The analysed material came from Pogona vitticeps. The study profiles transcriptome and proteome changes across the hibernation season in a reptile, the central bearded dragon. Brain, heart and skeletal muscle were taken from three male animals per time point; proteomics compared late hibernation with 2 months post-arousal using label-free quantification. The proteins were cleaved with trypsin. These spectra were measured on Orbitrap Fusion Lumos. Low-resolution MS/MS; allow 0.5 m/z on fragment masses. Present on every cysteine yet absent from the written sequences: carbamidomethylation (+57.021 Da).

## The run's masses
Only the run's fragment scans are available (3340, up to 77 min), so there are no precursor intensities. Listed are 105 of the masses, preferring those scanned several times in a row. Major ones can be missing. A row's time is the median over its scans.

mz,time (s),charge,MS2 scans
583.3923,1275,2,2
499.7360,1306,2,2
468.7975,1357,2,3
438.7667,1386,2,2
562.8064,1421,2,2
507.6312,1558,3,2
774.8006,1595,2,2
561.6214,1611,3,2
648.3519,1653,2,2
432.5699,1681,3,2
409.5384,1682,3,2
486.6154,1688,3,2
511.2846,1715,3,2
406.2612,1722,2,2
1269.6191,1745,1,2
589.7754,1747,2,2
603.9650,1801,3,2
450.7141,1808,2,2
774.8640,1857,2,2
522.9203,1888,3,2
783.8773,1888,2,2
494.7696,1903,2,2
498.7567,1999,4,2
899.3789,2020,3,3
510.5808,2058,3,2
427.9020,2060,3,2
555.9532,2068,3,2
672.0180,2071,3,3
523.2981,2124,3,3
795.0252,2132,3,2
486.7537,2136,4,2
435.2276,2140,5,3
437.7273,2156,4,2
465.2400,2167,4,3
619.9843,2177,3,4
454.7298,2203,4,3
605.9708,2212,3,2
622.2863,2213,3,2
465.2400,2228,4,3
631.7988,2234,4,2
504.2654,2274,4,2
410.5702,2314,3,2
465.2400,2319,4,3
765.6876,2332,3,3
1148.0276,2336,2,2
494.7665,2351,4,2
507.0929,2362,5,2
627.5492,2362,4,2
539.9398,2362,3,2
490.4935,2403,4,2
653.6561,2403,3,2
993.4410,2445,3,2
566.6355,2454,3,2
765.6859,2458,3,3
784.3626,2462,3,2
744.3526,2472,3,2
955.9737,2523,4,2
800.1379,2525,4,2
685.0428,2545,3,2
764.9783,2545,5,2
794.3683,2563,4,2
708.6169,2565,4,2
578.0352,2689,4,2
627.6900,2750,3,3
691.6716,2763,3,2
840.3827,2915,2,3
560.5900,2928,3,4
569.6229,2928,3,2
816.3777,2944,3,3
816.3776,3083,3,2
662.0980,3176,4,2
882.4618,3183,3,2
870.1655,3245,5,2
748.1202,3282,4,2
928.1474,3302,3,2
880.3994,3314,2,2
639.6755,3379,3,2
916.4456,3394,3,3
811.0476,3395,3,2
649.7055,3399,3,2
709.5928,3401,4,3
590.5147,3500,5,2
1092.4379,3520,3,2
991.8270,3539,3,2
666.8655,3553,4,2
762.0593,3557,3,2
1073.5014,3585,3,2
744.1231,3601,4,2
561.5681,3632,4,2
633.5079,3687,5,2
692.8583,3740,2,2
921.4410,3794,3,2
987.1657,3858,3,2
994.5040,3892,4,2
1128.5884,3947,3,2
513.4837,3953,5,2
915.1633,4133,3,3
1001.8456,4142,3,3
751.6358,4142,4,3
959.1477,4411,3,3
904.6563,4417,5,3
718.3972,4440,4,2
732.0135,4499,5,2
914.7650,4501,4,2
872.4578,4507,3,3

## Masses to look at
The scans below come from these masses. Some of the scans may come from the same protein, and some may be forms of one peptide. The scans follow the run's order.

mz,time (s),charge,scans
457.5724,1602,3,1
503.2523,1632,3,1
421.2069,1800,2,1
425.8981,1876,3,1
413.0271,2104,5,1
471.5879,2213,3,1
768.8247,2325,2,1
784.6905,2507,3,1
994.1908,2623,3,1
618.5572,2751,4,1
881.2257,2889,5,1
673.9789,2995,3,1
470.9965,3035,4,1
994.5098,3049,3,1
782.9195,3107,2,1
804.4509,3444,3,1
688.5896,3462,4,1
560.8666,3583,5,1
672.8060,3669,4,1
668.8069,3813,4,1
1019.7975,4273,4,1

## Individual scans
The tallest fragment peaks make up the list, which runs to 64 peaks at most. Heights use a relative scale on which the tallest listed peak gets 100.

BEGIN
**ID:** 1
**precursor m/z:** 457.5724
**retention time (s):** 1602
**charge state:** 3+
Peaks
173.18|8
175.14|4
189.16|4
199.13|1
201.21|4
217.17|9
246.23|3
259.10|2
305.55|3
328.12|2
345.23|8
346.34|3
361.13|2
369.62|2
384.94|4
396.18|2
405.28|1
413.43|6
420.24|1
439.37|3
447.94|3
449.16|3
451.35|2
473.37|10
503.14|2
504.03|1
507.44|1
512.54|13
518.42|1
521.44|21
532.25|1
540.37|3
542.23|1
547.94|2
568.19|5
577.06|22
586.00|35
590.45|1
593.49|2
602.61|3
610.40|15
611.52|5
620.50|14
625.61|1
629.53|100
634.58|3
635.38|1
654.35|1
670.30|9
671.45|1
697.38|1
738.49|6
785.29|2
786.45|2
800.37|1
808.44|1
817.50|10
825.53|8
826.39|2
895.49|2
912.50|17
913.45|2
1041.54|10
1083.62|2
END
Rank 1: ISEESSQHKVAR
Confidence: 99%
Competing matches: nothing close
Source protein: Spectrin beta chain (SPTB, A0ABM5F7S3)
Identified fragments: y1 (175.14), b2 (201.21), y2 (246.23), y3 (345.23), y7++ (413.43), y8-H2O++ (447.94), y4 (473.37), y9-H2O++ (512.54), y9++ (521.44), y10-H2O++ (577.06), y10++ (586.00), y5 (610.40), y5 13C (611.52), y11-H2O++ (620.50), y11++ (629.53), y6 (738.49), y7 (825.53), y7 13C (826.39), y8 (912.50), y8 13C (913.45), y9 (1041.54)

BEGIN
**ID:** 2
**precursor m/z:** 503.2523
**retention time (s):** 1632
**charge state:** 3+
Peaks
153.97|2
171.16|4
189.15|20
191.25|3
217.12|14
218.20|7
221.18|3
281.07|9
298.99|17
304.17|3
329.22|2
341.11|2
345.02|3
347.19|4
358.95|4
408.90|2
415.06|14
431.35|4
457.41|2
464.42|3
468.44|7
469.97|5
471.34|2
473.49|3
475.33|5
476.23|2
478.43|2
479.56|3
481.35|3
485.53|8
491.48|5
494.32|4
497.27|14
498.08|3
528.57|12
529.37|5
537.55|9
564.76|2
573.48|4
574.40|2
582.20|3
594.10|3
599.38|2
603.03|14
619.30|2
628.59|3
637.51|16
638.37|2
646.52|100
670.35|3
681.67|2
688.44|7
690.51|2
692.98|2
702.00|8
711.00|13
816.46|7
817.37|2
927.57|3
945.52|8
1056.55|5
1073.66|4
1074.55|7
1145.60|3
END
Rank 1: SESMQEKNVKEAK
Confidence: 99%
Competing matches: nothing close
Source protein: Synaptopodin 2-like protein (SYNPO2L, A0A6J0TH30)
Identified fragments: a2 (189.15), b2 (217.12), b3 (304.17), y3-H2O (329.22), y3 (347.19), y8++ (473.49), y4 (475.33), precursor-H2O+++ (497.27), y9-H2O++ (528.57), y9++ (537.55), y10++ (603.03), y11-H2O++ or b11-NH3++ (637.51), y11++ (646.52), y6 (688.44), y12++ (711.00), y7 (816.46), y7 13C (817.37), y8-H2O (927.57), y8 (945.52), y9 (1073.66)

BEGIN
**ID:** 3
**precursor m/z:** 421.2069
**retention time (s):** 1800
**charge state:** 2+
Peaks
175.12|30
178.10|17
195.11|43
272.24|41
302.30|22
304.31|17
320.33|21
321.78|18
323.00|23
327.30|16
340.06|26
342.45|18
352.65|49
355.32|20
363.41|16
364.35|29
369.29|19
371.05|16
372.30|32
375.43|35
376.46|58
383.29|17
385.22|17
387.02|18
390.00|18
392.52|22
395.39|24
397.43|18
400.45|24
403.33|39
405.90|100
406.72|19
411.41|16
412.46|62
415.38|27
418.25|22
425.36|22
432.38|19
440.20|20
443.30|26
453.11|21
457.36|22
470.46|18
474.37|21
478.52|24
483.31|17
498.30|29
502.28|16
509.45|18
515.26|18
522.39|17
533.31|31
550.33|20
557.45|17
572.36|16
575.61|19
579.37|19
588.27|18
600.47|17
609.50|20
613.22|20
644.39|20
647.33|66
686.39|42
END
Rank 1: unassigned

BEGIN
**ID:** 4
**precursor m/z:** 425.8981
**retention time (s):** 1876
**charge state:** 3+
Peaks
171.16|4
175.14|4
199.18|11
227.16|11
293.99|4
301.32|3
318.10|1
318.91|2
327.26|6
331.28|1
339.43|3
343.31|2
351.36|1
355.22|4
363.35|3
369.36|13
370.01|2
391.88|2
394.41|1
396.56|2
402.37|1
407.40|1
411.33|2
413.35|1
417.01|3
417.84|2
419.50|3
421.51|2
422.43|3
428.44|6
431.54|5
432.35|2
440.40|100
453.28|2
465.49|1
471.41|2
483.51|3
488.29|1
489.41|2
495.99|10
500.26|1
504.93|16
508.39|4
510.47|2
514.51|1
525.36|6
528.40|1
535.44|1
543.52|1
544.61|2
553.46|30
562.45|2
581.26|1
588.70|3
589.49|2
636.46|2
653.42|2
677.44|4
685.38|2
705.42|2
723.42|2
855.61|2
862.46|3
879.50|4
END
Rank 1: VAPEPEQPPRR
Confidence: 99%
Competing matches: nothing close
Source protein: Synaptopodin 2-like protein (SYNPO2L, A0A6J0TH30)
Identified fragments: b2 (171.16), y1 (175.14), b4++ (199.18), y5++ (327.26), y9+++ (369.36), y6++ (391.88), y3 (428.44), y7++ (440.40), y8-H2O++ (495.99), y8++ (504.93), y4-NH3 (508.39), y4 (525.36), y9++ (553.46), y5 (653.42), y7-NH3 (862.46), y7 (879.50)

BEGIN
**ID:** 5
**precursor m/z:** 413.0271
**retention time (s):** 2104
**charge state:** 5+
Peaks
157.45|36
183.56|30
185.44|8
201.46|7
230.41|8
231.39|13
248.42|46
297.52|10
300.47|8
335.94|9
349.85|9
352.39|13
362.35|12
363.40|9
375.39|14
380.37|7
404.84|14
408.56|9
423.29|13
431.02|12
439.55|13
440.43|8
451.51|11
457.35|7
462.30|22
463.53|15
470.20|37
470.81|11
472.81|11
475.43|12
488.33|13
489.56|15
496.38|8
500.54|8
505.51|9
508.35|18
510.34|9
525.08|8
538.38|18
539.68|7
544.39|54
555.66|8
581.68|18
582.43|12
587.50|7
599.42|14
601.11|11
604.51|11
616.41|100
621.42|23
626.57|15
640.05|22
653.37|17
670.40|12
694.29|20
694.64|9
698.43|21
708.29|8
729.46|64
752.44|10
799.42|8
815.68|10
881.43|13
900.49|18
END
Rank 1: ALGGKHQIKEVTEAHVDTK
Confidence: 99%
Competing matches: nothing close
Source protein: Glutamine amidotransferase-like class 1 domain-containing protein 3, mitochondrial (GATD3, A0ABM5FY16)
Identified fragments: y2-H2O (230.41), y2 (248.42), y5++ (300.47), y6++ (335.94), y12+++ (457.35), y4 (462.30), y9++ (500.54), b11++ (581.68), y5 (599.42), y6-NH3 (653.37), y6 (670.40), y7 (799.42), y8 (900.49)

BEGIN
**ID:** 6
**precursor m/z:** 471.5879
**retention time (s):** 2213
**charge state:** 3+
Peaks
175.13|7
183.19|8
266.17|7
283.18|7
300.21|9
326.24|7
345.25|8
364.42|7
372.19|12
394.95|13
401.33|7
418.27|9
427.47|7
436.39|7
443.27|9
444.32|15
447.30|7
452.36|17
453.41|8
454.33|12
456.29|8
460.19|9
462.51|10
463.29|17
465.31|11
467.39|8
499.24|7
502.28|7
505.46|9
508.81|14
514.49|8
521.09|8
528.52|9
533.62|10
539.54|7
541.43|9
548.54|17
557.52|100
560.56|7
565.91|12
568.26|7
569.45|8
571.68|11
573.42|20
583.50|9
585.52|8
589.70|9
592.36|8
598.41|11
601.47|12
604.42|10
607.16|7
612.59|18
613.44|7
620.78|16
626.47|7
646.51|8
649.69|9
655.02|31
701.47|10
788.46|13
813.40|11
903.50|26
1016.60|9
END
Rank 1: NGQPLDSKEVAVR
Confidence: 99%
Competing matches: nothing close
Source protein: Myosin-binding protein C, cardiac-type (MYBPC3, A0ABM5F9V1)
Identified fragments: y1 (175.13), b3-NH3 (283.18), b3 (300.21), y3 (345.25), y10+++ (372.19), y7++ (394.95), y4 (444.32), y8++ (452.36), y9++ (508.81), y10-H2O++ (548.54), y10++ (557.52), y5 (573.42), y6 (701.47), y7 (788.46), y8 (903.50), y9 (1016.60)

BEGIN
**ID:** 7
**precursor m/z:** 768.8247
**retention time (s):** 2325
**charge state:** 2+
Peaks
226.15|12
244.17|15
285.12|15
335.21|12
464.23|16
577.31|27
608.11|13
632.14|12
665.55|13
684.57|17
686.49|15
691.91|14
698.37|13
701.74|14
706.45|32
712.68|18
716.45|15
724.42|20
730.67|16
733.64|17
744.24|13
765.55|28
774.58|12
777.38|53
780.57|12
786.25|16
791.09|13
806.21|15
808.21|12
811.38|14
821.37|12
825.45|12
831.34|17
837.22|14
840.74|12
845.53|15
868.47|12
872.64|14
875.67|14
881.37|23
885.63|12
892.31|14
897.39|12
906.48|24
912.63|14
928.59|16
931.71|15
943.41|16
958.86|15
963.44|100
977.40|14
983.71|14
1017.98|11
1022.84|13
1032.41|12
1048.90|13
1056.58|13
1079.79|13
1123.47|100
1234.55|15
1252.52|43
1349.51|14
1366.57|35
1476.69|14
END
Rank 1: AVNECGEAEIECR
Confidence: 99%
Competing matches: nothing close
Source protein: Myosin-binding protein C, cardiac-type (MYBPC3, A0ABM5F9V1)
Identified fragments: b3 (285.12), y2 (335.21), y3 (464.23), y4 (577.31), y5 (706.45), y6 (777.38), b8 (831.34), y7 (906.48), b9-NH3 (943.41), y8 (963.44), y9 (1123.47), y10-H2O (1234.55), y10 (1252.52), y11-NH3 (1349.51), y11 (1366.57)

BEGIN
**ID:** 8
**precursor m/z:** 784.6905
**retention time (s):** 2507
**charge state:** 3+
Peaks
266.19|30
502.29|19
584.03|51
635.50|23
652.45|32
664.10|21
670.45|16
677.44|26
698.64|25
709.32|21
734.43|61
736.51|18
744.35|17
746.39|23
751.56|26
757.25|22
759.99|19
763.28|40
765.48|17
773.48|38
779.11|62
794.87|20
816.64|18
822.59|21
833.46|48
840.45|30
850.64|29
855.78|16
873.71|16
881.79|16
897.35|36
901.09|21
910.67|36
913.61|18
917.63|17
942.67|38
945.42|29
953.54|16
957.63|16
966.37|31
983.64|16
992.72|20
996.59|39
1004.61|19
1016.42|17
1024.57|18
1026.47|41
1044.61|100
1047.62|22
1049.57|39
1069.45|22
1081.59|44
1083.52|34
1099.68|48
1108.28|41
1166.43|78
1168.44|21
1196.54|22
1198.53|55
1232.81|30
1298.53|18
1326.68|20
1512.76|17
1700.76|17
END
Rank 1: unidentified

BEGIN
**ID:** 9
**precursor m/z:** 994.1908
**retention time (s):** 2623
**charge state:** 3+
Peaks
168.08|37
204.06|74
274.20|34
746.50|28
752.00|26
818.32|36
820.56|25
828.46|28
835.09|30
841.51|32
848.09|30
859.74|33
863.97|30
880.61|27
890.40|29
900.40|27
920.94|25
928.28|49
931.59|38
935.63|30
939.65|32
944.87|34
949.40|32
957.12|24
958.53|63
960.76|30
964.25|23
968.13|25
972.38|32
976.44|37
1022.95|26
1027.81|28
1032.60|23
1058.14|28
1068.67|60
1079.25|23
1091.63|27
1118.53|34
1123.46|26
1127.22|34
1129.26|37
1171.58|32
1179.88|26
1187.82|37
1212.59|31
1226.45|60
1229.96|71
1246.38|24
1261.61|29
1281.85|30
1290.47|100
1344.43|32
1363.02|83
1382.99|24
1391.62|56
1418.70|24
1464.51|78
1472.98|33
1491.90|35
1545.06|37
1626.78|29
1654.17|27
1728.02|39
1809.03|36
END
Rank 1: AGSNEAPTPHKAEKAPLNVHLESIQVSR
Confidence: 90%
Competing matches: nothing close
Source protein: Synaptopodin 2-like protein (SYNPO2L, A0A6J0TH30)
Identified fragments: y13++ (746.50), y20+++ (752.00), y23+++ or b17-H2O++ (841.51), y8 (931.59), b19++ (957.12), y9 (1068.67), y20++ (1127.22), y22++ (1226.45), y23++ (1261.61), y11 (1281.85), b14 (1418.70), y13 (1491.90)

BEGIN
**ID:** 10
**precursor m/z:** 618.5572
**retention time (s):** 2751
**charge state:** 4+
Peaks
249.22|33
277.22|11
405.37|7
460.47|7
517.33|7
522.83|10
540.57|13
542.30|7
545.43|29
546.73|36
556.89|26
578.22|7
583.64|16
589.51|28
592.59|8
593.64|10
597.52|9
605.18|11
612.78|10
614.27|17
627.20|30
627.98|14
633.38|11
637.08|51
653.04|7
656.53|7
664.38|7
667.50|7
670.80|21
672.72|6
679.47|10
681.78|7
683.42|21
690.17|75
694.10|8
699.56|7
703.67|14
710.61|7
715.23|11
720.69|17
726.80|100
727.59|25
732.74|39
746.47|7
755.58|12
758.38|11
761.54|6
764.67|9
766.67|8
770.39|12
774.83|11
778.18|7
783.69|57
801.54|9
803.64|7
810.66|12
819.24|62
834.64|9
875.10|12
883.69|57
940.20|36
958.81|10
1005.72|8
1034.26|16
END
Rank 1: YLQGMLEAGENGEKHDRLASPR
Confidence: 99%
Competing matches: nothing close
Source protein: PDZ and LIM domain protein 4 (PDLIM4, A0A6J0UVZ5)
Identified fragments: a2 (249.22), b2 (277.22), b3 (405.37), y14+++ (522.83), y15+++ or b10++ (546.73), y16+++ (589.51), precursor-H2O++++ (614.27), y17+++ (627.20), y11++ (633.38), y18+++ (670.80), y12++ or y19+++ (690.17), y6 (699.56), y20+++ (732.74), b21+++ (766.67), y21+++ (770.39), y14++ (783.69), y15++ (819.24), y16++ (883.69), y17++ (940.20), y18++ (1005.72), y19++ (1034.26)

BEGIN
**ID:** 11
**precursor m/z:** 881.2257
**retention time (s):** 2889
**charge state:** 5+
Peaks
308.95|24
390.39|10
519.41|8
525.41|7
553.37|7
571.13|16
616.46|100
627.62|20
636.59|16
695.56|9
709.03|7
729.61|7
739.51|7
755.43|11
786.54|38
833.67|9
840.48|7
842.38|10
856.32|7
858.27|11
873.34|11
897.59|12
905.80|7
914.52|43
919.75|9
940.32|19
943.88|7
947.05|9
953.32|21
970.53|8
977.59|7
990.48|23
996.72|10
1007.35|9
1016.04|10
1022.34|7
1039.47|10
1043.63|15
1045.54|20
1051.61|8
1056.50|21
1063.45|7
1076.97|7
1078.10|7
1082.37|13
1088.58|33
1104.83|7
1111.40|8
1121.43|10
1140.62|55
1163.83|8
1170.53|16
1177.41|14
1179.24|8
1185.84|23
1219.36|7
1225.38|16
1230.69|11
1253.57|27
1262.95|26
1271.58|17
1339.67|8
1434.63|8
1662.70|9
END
Rank 1: SLTNHSDWDNTYLDIEKPKEHPADKQAQPEQGLPEASGR
Confidence: 99%
Competing matches: nothing close
Source protein: Synaptopodin 2-like protein (SYNPO2L, A0A6J0TH30)
Identified fragments: y6++ (308.95), y4 (390.39), y5 (519.41), a5 (525.41), b5 (553.37), y11++ (571.13), y6 (616.46), b11++ (636.59), y7 (729.61), b7 (755.43), y8 (786.54), y23+++ (833.67), b21+++ (842.38), y9-NH3 (897.59), y9 (914.52), y27+++ (990.48), b9-NH3 (1039.47), y10 (1043.63), b27+++ (1045.54), b9 (1056.50), b28+++ (1088.58), y11 (1140.62), b30+++ (1163.83), b10 (1170.53), y22++ (1185.84), b32+++ (1225.38), b11-H2O (1253.57), b21++ or b33+++ (1262.95), b11 (1271.58), y13 (1339.67), b12 (1434.63), b14 (1662.70)

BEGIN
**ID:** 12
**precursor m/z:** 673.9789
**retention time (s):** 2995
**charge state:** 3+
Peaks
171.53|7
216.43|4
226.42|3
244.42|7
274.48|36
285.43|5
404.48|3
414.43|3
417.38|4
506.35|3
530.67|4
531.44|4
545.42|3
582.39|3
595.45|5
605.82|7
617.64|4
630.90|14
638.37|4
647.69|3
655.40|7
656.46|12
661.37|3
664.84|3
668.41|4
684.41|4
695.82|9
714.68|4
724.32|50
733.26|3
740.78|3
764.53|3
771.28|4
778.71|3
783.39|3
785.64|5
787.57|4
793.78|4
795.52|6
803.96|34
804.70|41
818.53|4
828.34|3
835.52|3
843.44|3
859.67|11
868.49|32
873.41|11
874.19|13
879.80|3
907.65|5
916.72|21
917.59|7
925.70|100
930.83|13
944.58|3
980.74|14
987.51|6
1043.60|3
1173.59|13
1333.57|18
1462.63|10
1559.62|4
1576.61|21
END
Rank 1: AVNECGEAEIECRLDVR
Confidence: 99%
Competing matches: nothing close
Source protein: Myosin-binding protein C, cardiac-type (MYBPC3, A0ABM5F9V1)
Identified fragments: b2 (171.53), y2 (274.48), b3 (285.43), b4 (414.43), y9++ (595.45), y10++ (630.90), precursor-H2O+++ (668.41), y11++ (695.82), y12++ (724.32), y13++ (803.96), y6 (818.53), y14-H2O++ (859.67), y14++ (868.49), b15++ (874.19), y15-H2O++ (916.72), y15++ (925.70), y7-NH3 (930.83)

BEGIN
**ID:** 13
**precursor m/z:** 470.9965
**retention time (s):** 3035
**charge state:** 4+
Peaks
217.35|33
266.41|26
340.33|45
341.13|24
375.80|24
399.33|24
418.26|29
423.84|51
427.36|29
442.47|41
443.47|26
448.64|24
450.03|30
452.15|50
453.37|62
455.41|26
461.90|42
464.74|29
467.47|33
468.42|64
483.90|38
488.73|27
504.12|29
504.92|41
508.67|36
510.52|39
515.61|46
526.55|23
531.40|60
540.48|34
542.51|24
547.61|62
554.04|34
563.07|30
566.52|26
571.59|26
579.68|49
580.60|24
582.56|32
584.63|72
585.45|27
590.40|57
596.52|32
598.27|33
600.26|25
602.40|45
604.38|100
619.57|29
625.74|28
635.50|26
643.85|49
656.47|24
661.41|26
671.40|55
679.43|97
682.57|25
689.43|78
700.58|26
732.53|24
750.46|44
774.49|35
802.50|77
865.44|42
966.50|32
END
Rank 1: CRTIASLLTDAPNPHSK
Confidence: 99%
Competing matches: nothing close
Source protein: Synaptopodin 2-like protein (SYNPO2L, A0A6J0TH30)
Identified fragments: b4++ (266.41), y7++ (375.80), b3 (418.26), y12+++ (427.36), y4 (468.42), y9++ (483.90), y14+++ (488.73), b4 (531.40), y10++ (540.48), b10++ (566.52), b5 (602.40), y6-H2O or a6 (661.41), b6-H2O (671.40), y6 (679.43), b6 (689.43), y14++ or y7-H2O (732.53), y7 (750.46), b7 (802.50), y8 (865.44), y9 (966.50)

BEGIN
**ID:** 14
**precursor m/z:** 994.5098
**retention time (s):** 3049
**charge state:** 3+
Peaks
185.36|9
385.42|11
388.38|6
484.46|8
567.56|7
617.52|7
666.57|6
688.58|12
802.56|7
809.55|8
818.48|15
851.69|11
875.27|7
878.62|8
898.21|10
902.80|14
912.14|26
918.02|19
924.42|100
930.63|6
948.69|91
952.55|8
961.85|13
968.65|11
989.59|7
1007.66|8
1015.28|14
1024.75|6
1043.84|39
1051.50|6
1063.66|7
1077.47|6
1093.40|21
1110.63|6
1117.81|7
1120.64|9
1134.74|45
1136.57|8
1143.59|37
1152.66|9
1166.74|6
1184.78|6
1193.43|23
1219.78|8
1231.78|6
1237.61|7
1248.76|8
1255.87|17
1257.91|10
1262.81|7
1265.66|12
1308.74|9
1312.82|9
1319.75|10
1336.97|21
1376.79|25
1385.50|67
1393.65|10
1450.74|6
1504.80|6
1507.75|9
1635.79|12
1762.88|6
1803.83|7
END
Rank 1: VLPGTEVTVGHEEEQGGKWPYAGTAGAIK
Confidence: 99%
Competing matches: nothing close
Source protein: Glutamine amidotransferase-like class 1 domain-containing protein 3, mitochondrial (GATD3, A0ABM5FY16)
Identified fragments: a2 (185.36), y4 (388.38), y7 (617.52), y8 (688.58), y9 (851.69), b9-H2O (878.62), y27-H2O+++ (918.02), y10-H2O (930.63), y10 (948.69), y28+++ (961.85), y19++ (1015.28), y20++ (1043.84), y21++ (1093.40), y11-NH3 (1117.81), y11 (1134.74), y22++ (1143.59), y23++ (1193.43), b12 (1219.78), y24-H2O++ (1248.76), y24++ (1257.91), y12 (1262.81), y13 (1319.75), y26++ (1336.97), y14 (1376.79), y27++ (1385.50), y15 (1504.80), y17 (1762.88)

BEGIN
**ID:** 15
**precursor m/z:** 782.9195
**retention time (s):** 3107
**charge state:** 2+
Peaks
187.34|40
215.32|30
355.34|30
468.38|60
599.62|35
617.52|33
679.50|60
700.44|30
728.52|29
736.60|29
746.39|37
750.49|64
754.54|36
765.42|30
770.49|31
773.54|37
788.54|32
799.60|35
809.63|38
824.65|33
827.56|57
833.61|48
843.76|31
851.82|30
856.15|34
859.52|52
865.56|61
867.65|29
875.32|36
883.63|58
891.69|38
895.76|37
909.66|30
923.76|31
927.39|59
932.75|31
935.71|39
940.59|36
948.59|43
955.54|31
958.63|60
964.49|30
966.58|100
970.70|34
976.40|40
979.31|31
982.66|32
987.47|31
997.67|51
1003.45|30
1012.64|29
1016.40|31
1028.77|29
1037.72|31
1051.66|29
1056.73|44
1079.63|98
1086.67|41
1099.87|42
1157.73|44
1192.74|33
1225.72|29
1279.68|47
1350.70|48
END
Relative to scan 13, the neutral mass is about 316.13 Da lighter. Recurring here: that scan's y4, y6, y7, y8 and y9. Shifted by that mass: that scan's b4 to 215.32 (b2 here).
Rank 1: TIASLLTDAPNPHSK
Confidence: 99%
Competing matches: nothing close
Source protein: Synaptopodin 2-like protein (SYNPO2L, A0A6J0TH30)
Identified fragments: a2 (187.34), b2 (215.32), b4-H2O (355.34), y4 (468.38), b6 (599.62), y6 (679.50), b7 (700.44), y7 (750.49), y8 (865.56), y9 (966.58), y10 (1079.63), y11 (1192.74), y12 (1279.68), y13 (1350.70)

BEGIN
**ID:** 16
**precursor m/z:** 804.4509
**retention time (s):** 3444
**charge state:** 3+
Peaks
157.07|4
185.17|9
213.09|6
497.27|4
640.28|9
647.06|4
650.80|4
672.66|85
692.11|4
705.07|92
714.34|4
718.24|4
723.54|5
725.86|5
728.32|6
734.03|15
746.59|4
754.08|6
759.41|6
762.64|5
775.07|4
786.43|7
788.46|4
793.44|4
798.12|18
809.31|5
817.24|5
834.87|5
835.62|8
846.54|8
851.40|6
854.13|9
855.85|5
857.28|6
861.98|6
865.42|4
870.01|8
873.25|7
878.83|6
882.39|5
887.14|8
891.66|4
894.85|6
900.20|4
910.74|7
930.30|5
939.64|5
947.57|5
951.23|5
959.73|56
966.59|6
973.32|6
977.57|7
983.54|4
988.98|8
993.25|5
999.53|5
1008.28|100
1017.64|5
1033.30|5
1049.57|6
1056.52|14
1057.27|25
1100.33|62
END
Rank 1: LVSPPPLLSQVSQVRSPEPAGPR
Confidence: 99%
Competing matches: nothing close
Source protein: Synaptopodin 2-like protein (SYNPO2L, A0A6J0TH30)
Identified fragments: y1-H2O (157.07), a2 (185.17), b2 (213.09), y5 (497.27), y18+++ (640.28), y19+++ (672.66), y20+++ (705.07), y21+++ (734.03), y15++ (798.12), y16++ (854.13), y18++ (959.73), y9 (966.59), y19++ (1008.28), y20++ (1056.52), y21++ (1100.33)

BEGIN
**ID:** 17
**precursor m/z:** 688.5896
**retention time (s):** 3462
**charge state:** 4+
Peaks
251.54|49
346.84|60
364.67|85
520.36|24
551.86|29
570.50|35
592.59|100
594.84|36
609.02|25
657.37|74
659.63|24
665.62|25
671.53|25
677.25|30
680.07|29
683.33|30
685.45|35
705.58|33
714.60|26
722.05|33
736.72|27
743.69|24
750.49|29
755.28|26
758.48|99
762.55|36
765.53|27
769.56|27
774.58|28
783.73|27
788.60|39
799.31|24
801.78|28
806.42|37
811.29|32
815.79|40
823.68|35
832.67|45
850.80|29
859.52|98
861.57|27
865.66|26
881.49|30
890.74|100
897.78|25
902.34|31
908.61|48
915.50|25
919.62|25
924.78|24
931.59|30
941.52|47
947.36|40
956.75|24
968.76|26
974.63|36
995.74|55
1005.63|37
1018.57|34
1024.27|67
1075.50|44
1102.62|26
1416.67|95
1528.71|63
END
Rank 1: HLIPMIGPVEHPVDEDLTTSYMEK
Confidence: 99%
Competing matches: nothing close
Source protein: Synaptopodin 2-like protein (SYNPO2L, A0A6J0TH30)
Identified fragments: y4 (570.50), b5 (592.59), y10++ (609.02), y5 (657.37), b18+++ (665.62), y18+++ (683.33), b6 (705.58), y6 (758.48), b7 (762.55), y7 (859.52), b16-H2O++ (881.49), b16++ (890.74), y15++ (897.78), b17++ or y16++ (947.36), y17++ (995.74), y18++ (1024.27)

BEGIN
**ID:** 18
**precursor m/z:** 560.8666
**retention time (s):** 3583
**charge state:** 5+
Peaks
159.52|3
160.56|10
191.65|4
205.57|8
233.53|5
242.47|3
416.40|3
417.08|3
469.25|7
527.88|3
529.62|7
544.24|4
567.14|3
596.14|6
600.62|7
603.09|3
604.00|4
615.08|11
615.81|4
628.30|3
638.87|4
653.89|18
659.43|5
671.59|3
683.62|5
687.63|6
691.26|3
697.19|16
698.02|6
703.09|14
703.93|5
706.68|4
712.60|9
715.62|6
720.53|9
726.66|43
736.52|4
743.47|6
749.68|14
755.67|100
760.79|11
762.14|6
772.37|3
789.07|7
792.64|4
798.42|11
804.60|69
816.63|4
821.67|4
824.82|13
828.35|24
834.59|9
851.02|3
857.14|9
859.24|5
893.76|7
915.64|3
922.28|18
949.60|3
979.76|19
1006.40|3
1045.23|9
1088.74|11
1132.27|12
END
Rank 1: MTSAFSSMDGHEDGRELDFSALLRK
Confidence: 99%
Competing matches: nothing close
Source protein: Myosin-binding protein C, cardiac-type (MYBPC3, A0ABM5F9V1)
Identified fragments: y3 (416.40), y4 (529.62), y5 (600.62), y6 (687.63), y18+++ (697.19), y12++ (703.09), b7 (712.60), y13++ (760.79), y7 (834.59), y23+++ (857.14), y15++ (893.76), y16++ (922.28), y8 (949.60), y17++ (979.76), y18++ (1045.23), y19++ (1088.74), y20++ (1132.27)

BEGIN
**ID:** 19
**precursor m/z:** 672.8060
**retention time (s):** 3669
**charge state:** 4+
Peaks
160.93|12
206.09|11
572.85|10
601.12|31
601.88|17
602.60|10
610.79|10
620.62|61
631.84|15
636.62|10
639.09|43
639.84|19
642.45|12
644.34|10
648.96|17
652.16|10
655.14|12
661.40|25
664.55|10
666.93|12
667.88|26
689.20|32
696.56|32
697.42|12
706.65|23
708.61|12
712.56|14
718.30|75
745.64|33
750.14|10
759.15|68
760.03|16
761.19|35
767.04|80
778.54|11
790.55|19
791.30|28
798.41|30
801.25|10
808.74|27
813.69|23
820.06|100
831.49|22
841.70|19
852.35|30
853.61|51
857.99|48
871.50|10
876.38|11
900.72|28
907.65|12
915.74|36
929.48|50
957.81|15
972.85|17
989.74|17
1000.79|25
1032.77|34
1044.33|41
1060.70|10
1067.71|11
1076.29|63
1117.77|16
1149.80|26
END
Rank 1: MTSAFSSM[+15.9949]DGHEDGRELDFSALLR
Confidence: 95%
Competing matches: M[+15.9949]TSAFSSMDGHEDGRELDFSALLR [5%]
Source protein: Myosin-binding protein C, cardiac-type (MYBPC3, A0ABM5F9V1)
Identified fragments, taking the likeliest candidate: y16+++ or y10++ (610.79), y11++ (639.09), y12++ (696.56), b13++ or y6 (706.65), y13++ (761.19), y20+++ (767.04), y21+++ (790.55), b22+++ (801.25), b15++ or y22-H2O+++ (813.69), y15++ (857.99), y16++ (915.74), y18++ (1032.77), y19++ (1076.29), y20++ (1149.80)

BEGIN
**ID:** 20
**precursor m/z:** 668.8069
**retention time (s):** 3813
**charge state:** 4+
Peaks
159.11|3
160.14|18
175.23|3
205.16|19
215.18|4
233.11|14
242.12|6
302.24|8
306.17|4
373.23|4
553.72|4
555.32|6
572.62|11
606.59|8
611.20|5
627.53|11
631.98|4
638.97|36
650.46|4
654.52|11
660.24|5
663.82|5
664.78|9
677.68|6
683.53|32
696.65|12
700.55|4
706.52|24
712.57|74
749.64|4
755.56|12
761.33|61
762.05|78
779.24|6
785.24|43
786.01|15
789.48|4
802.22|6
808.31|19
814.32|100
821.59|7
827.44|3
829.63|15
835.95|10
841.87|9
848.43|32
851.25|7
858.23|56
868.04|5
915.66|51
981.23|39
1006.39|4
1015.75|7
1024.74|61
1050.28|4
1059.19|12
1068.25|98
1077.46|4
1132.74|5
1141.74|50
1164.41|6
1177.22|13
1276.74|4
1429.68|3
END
Relative to scan 19, this peptide measures about 16.00 Da lighter. The peaks in common include scan 19's y11++, y12++, y13++, y15++ and y16++. Shifted by that mass, divided by the ion's charge: that scan's y18++ to 1024.74, y19++ to 1068.25, y20++ to 1141.74, y21+++ to 785.24.
Rank 1: MTSAFSSMDGHEDGRELDFSALLR
Confidence: 99%
Competing matches: nothing close
Source protein: Myosin-binding protein C, cardiac-type (MYBPC3, A0ABM5F9V1)
Identified fragments: y1 (175.23), a2 (205.16), b2-H2O (215.18), b2 (233.11), b3-H2O (302.24), b4-H2O (373.23), y15+++ (572.62), y11++ (638.97), y17+++ (654.52), precursor-H2O++++ (664.78), y18+++ (683.53), y12++ (696.65), y6 (706.52), y19+++ or b7 (712.57), y20-H2O+++ (755.56), y13++ (761.33), y21+++ (785.24), y22-H2O+++ (808.31), y22+++ (814.32), y7 (821.59), y14++ (829.63), y23-H2O+++ (841.87), y15++ (858.23), y16++ (915.66), y17++ (981.23), y18++ (1024.74), y19-H2O++ (1059.19), y19++ (1068.25), y20-H2O++ (1132.74), y20++ (1141.74), y21++ (1177.22), y11 (1276.74)

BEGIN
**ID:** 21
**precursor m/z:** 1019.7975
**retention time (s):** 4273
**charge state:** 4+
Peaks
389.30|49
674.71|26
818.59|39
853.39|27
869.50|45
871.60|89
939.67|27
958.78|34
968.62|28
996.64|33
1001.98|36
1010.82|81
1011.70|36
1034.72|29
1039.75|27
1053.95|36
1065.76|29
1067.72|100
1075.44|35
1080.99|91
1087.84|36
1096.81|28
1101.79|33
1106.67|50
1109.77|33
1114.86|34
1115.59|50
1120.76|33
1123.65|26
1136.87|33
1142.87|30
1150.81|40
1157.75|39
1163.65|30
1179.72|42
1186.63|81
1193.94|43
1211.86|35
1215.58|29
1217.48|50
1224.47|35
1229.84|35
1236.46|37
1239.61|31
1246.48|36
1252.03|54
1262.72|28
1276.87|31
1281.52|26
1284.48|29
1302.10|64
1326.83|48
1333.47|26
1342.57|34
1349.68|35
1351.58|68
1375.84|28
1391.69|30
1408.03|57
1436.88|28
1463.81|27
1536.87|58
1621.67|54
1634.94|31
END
Rank 1: LDCMSQTPDTIIVVAGNKLRLDVPISGDPVPTVIWQK
Confidence: 99%
Competing matches: nothing close
Source protein: Myosin-binding protein C, cardiac-type (MYBPC3, A0ABM5F9V1)
Identified fragments: b3 (389.30), y7 (871.60), y18++ (1010.82), y9 (1067.72), b31+++ (1101.79), y31+++ (1114.86), y32+++ (1157.75), b21++ (1163.65), y33+++ (1186.63), y11 (1239.61), b11 (1262.72), y24++ (1302.10), y12 (1326.83), y25++ (1351.58), b25++ or b12 (1375.84), y26++ (1408.03), y14 (1536.87)

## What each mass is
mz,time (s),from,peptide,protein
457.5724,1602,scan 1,ISEESSQHKVAR,SPTB
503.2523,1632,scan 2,SESMQEKNVKEAK,SYNPO2L
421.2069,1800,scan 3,no label,-
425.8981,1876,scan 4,VAPEPEQPPRR,SYNPO2L
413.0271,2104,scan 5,ALGGKHQIKEVTEAHVDTK,GATD3
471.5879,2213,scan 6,NGQPLDSKEVAVR,MYBPC3
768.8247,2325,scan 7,AVNECGEAEIECR,MYBPC3
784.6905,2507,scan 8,no label,-
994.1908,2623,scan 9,AGSNEAPTPHKAEKAPLNVHLESIQVSR,SYNPO2L
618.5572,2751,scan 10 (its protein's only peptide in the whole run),YLQGMLEAGENGEKHDRLASPR,PDLIM4 (rests on one peptide)
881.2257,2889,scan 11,SLTNHSDWDNTYLDIEKPKEHPADKQAQPEQGLPEASGR,SYNPO2L
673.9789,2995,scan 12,AVNECGEAEIECRLDVR,MYBPC3
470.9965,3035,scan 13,CRTIASLLTDAPNPHSK,SYNPO2L
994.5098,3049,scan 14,VLPGTEVTVGHEEEQGGKWPYAGTAGAIK,GATD3
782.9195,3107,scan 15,TIASLLTDAPNPHSK,SYNPO2L
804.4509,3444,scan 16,LVSPPPLLSQVSQVRSPEPAGPR,SYNPO2L
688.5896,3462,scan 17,HLIPMIGPVEHPVDEDLTTSYMEK,SYNPO2L
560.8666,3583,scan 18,MTSAFSSMDGHEDGRELDFSALLRK,MYBPC3
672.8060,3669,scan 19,MTSAFSSM[+15.9949]DGHEDGRELDFSALLR (site uncertain),MYBPC3
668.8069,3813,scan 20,MTSAFSSMDGHEDGRELDFSALLR,MYBPC3
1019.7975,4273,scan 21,LDCMSQTPDTIIVVAGNKLRLDVPISGDPVPTVIWQK,MYBPC3

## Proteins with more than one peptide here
- Scans 2, 4, 9, 11, 13, 15, 16 and 17: 8 peptides of Synaptopodin 2-like protein (SYNPO2L, A0A6J0TH30). These scans cover residues 112-145, 279-302, 311-323, 326-342, 395-433 and 473-500 of its 1073 residues.
- Scans 5 and 14: 2 peptides of Glutamine amidotransferase-like class 1 domain-containing protein 3, mitochondrial (GATD3, A0ABM5FY16). These scans cover residues 184-231 of its 266 residues.
- Scans 6, 7, 12, 18, 19, 20 and 21: 6 peptides of Myosin-binding protein C, cardiac-type (MYBPC3, A0ABM5F9V1). These scans cover residues 290-314, 664-700, 1025-1037 and 1270-1286 of its 1289 residues.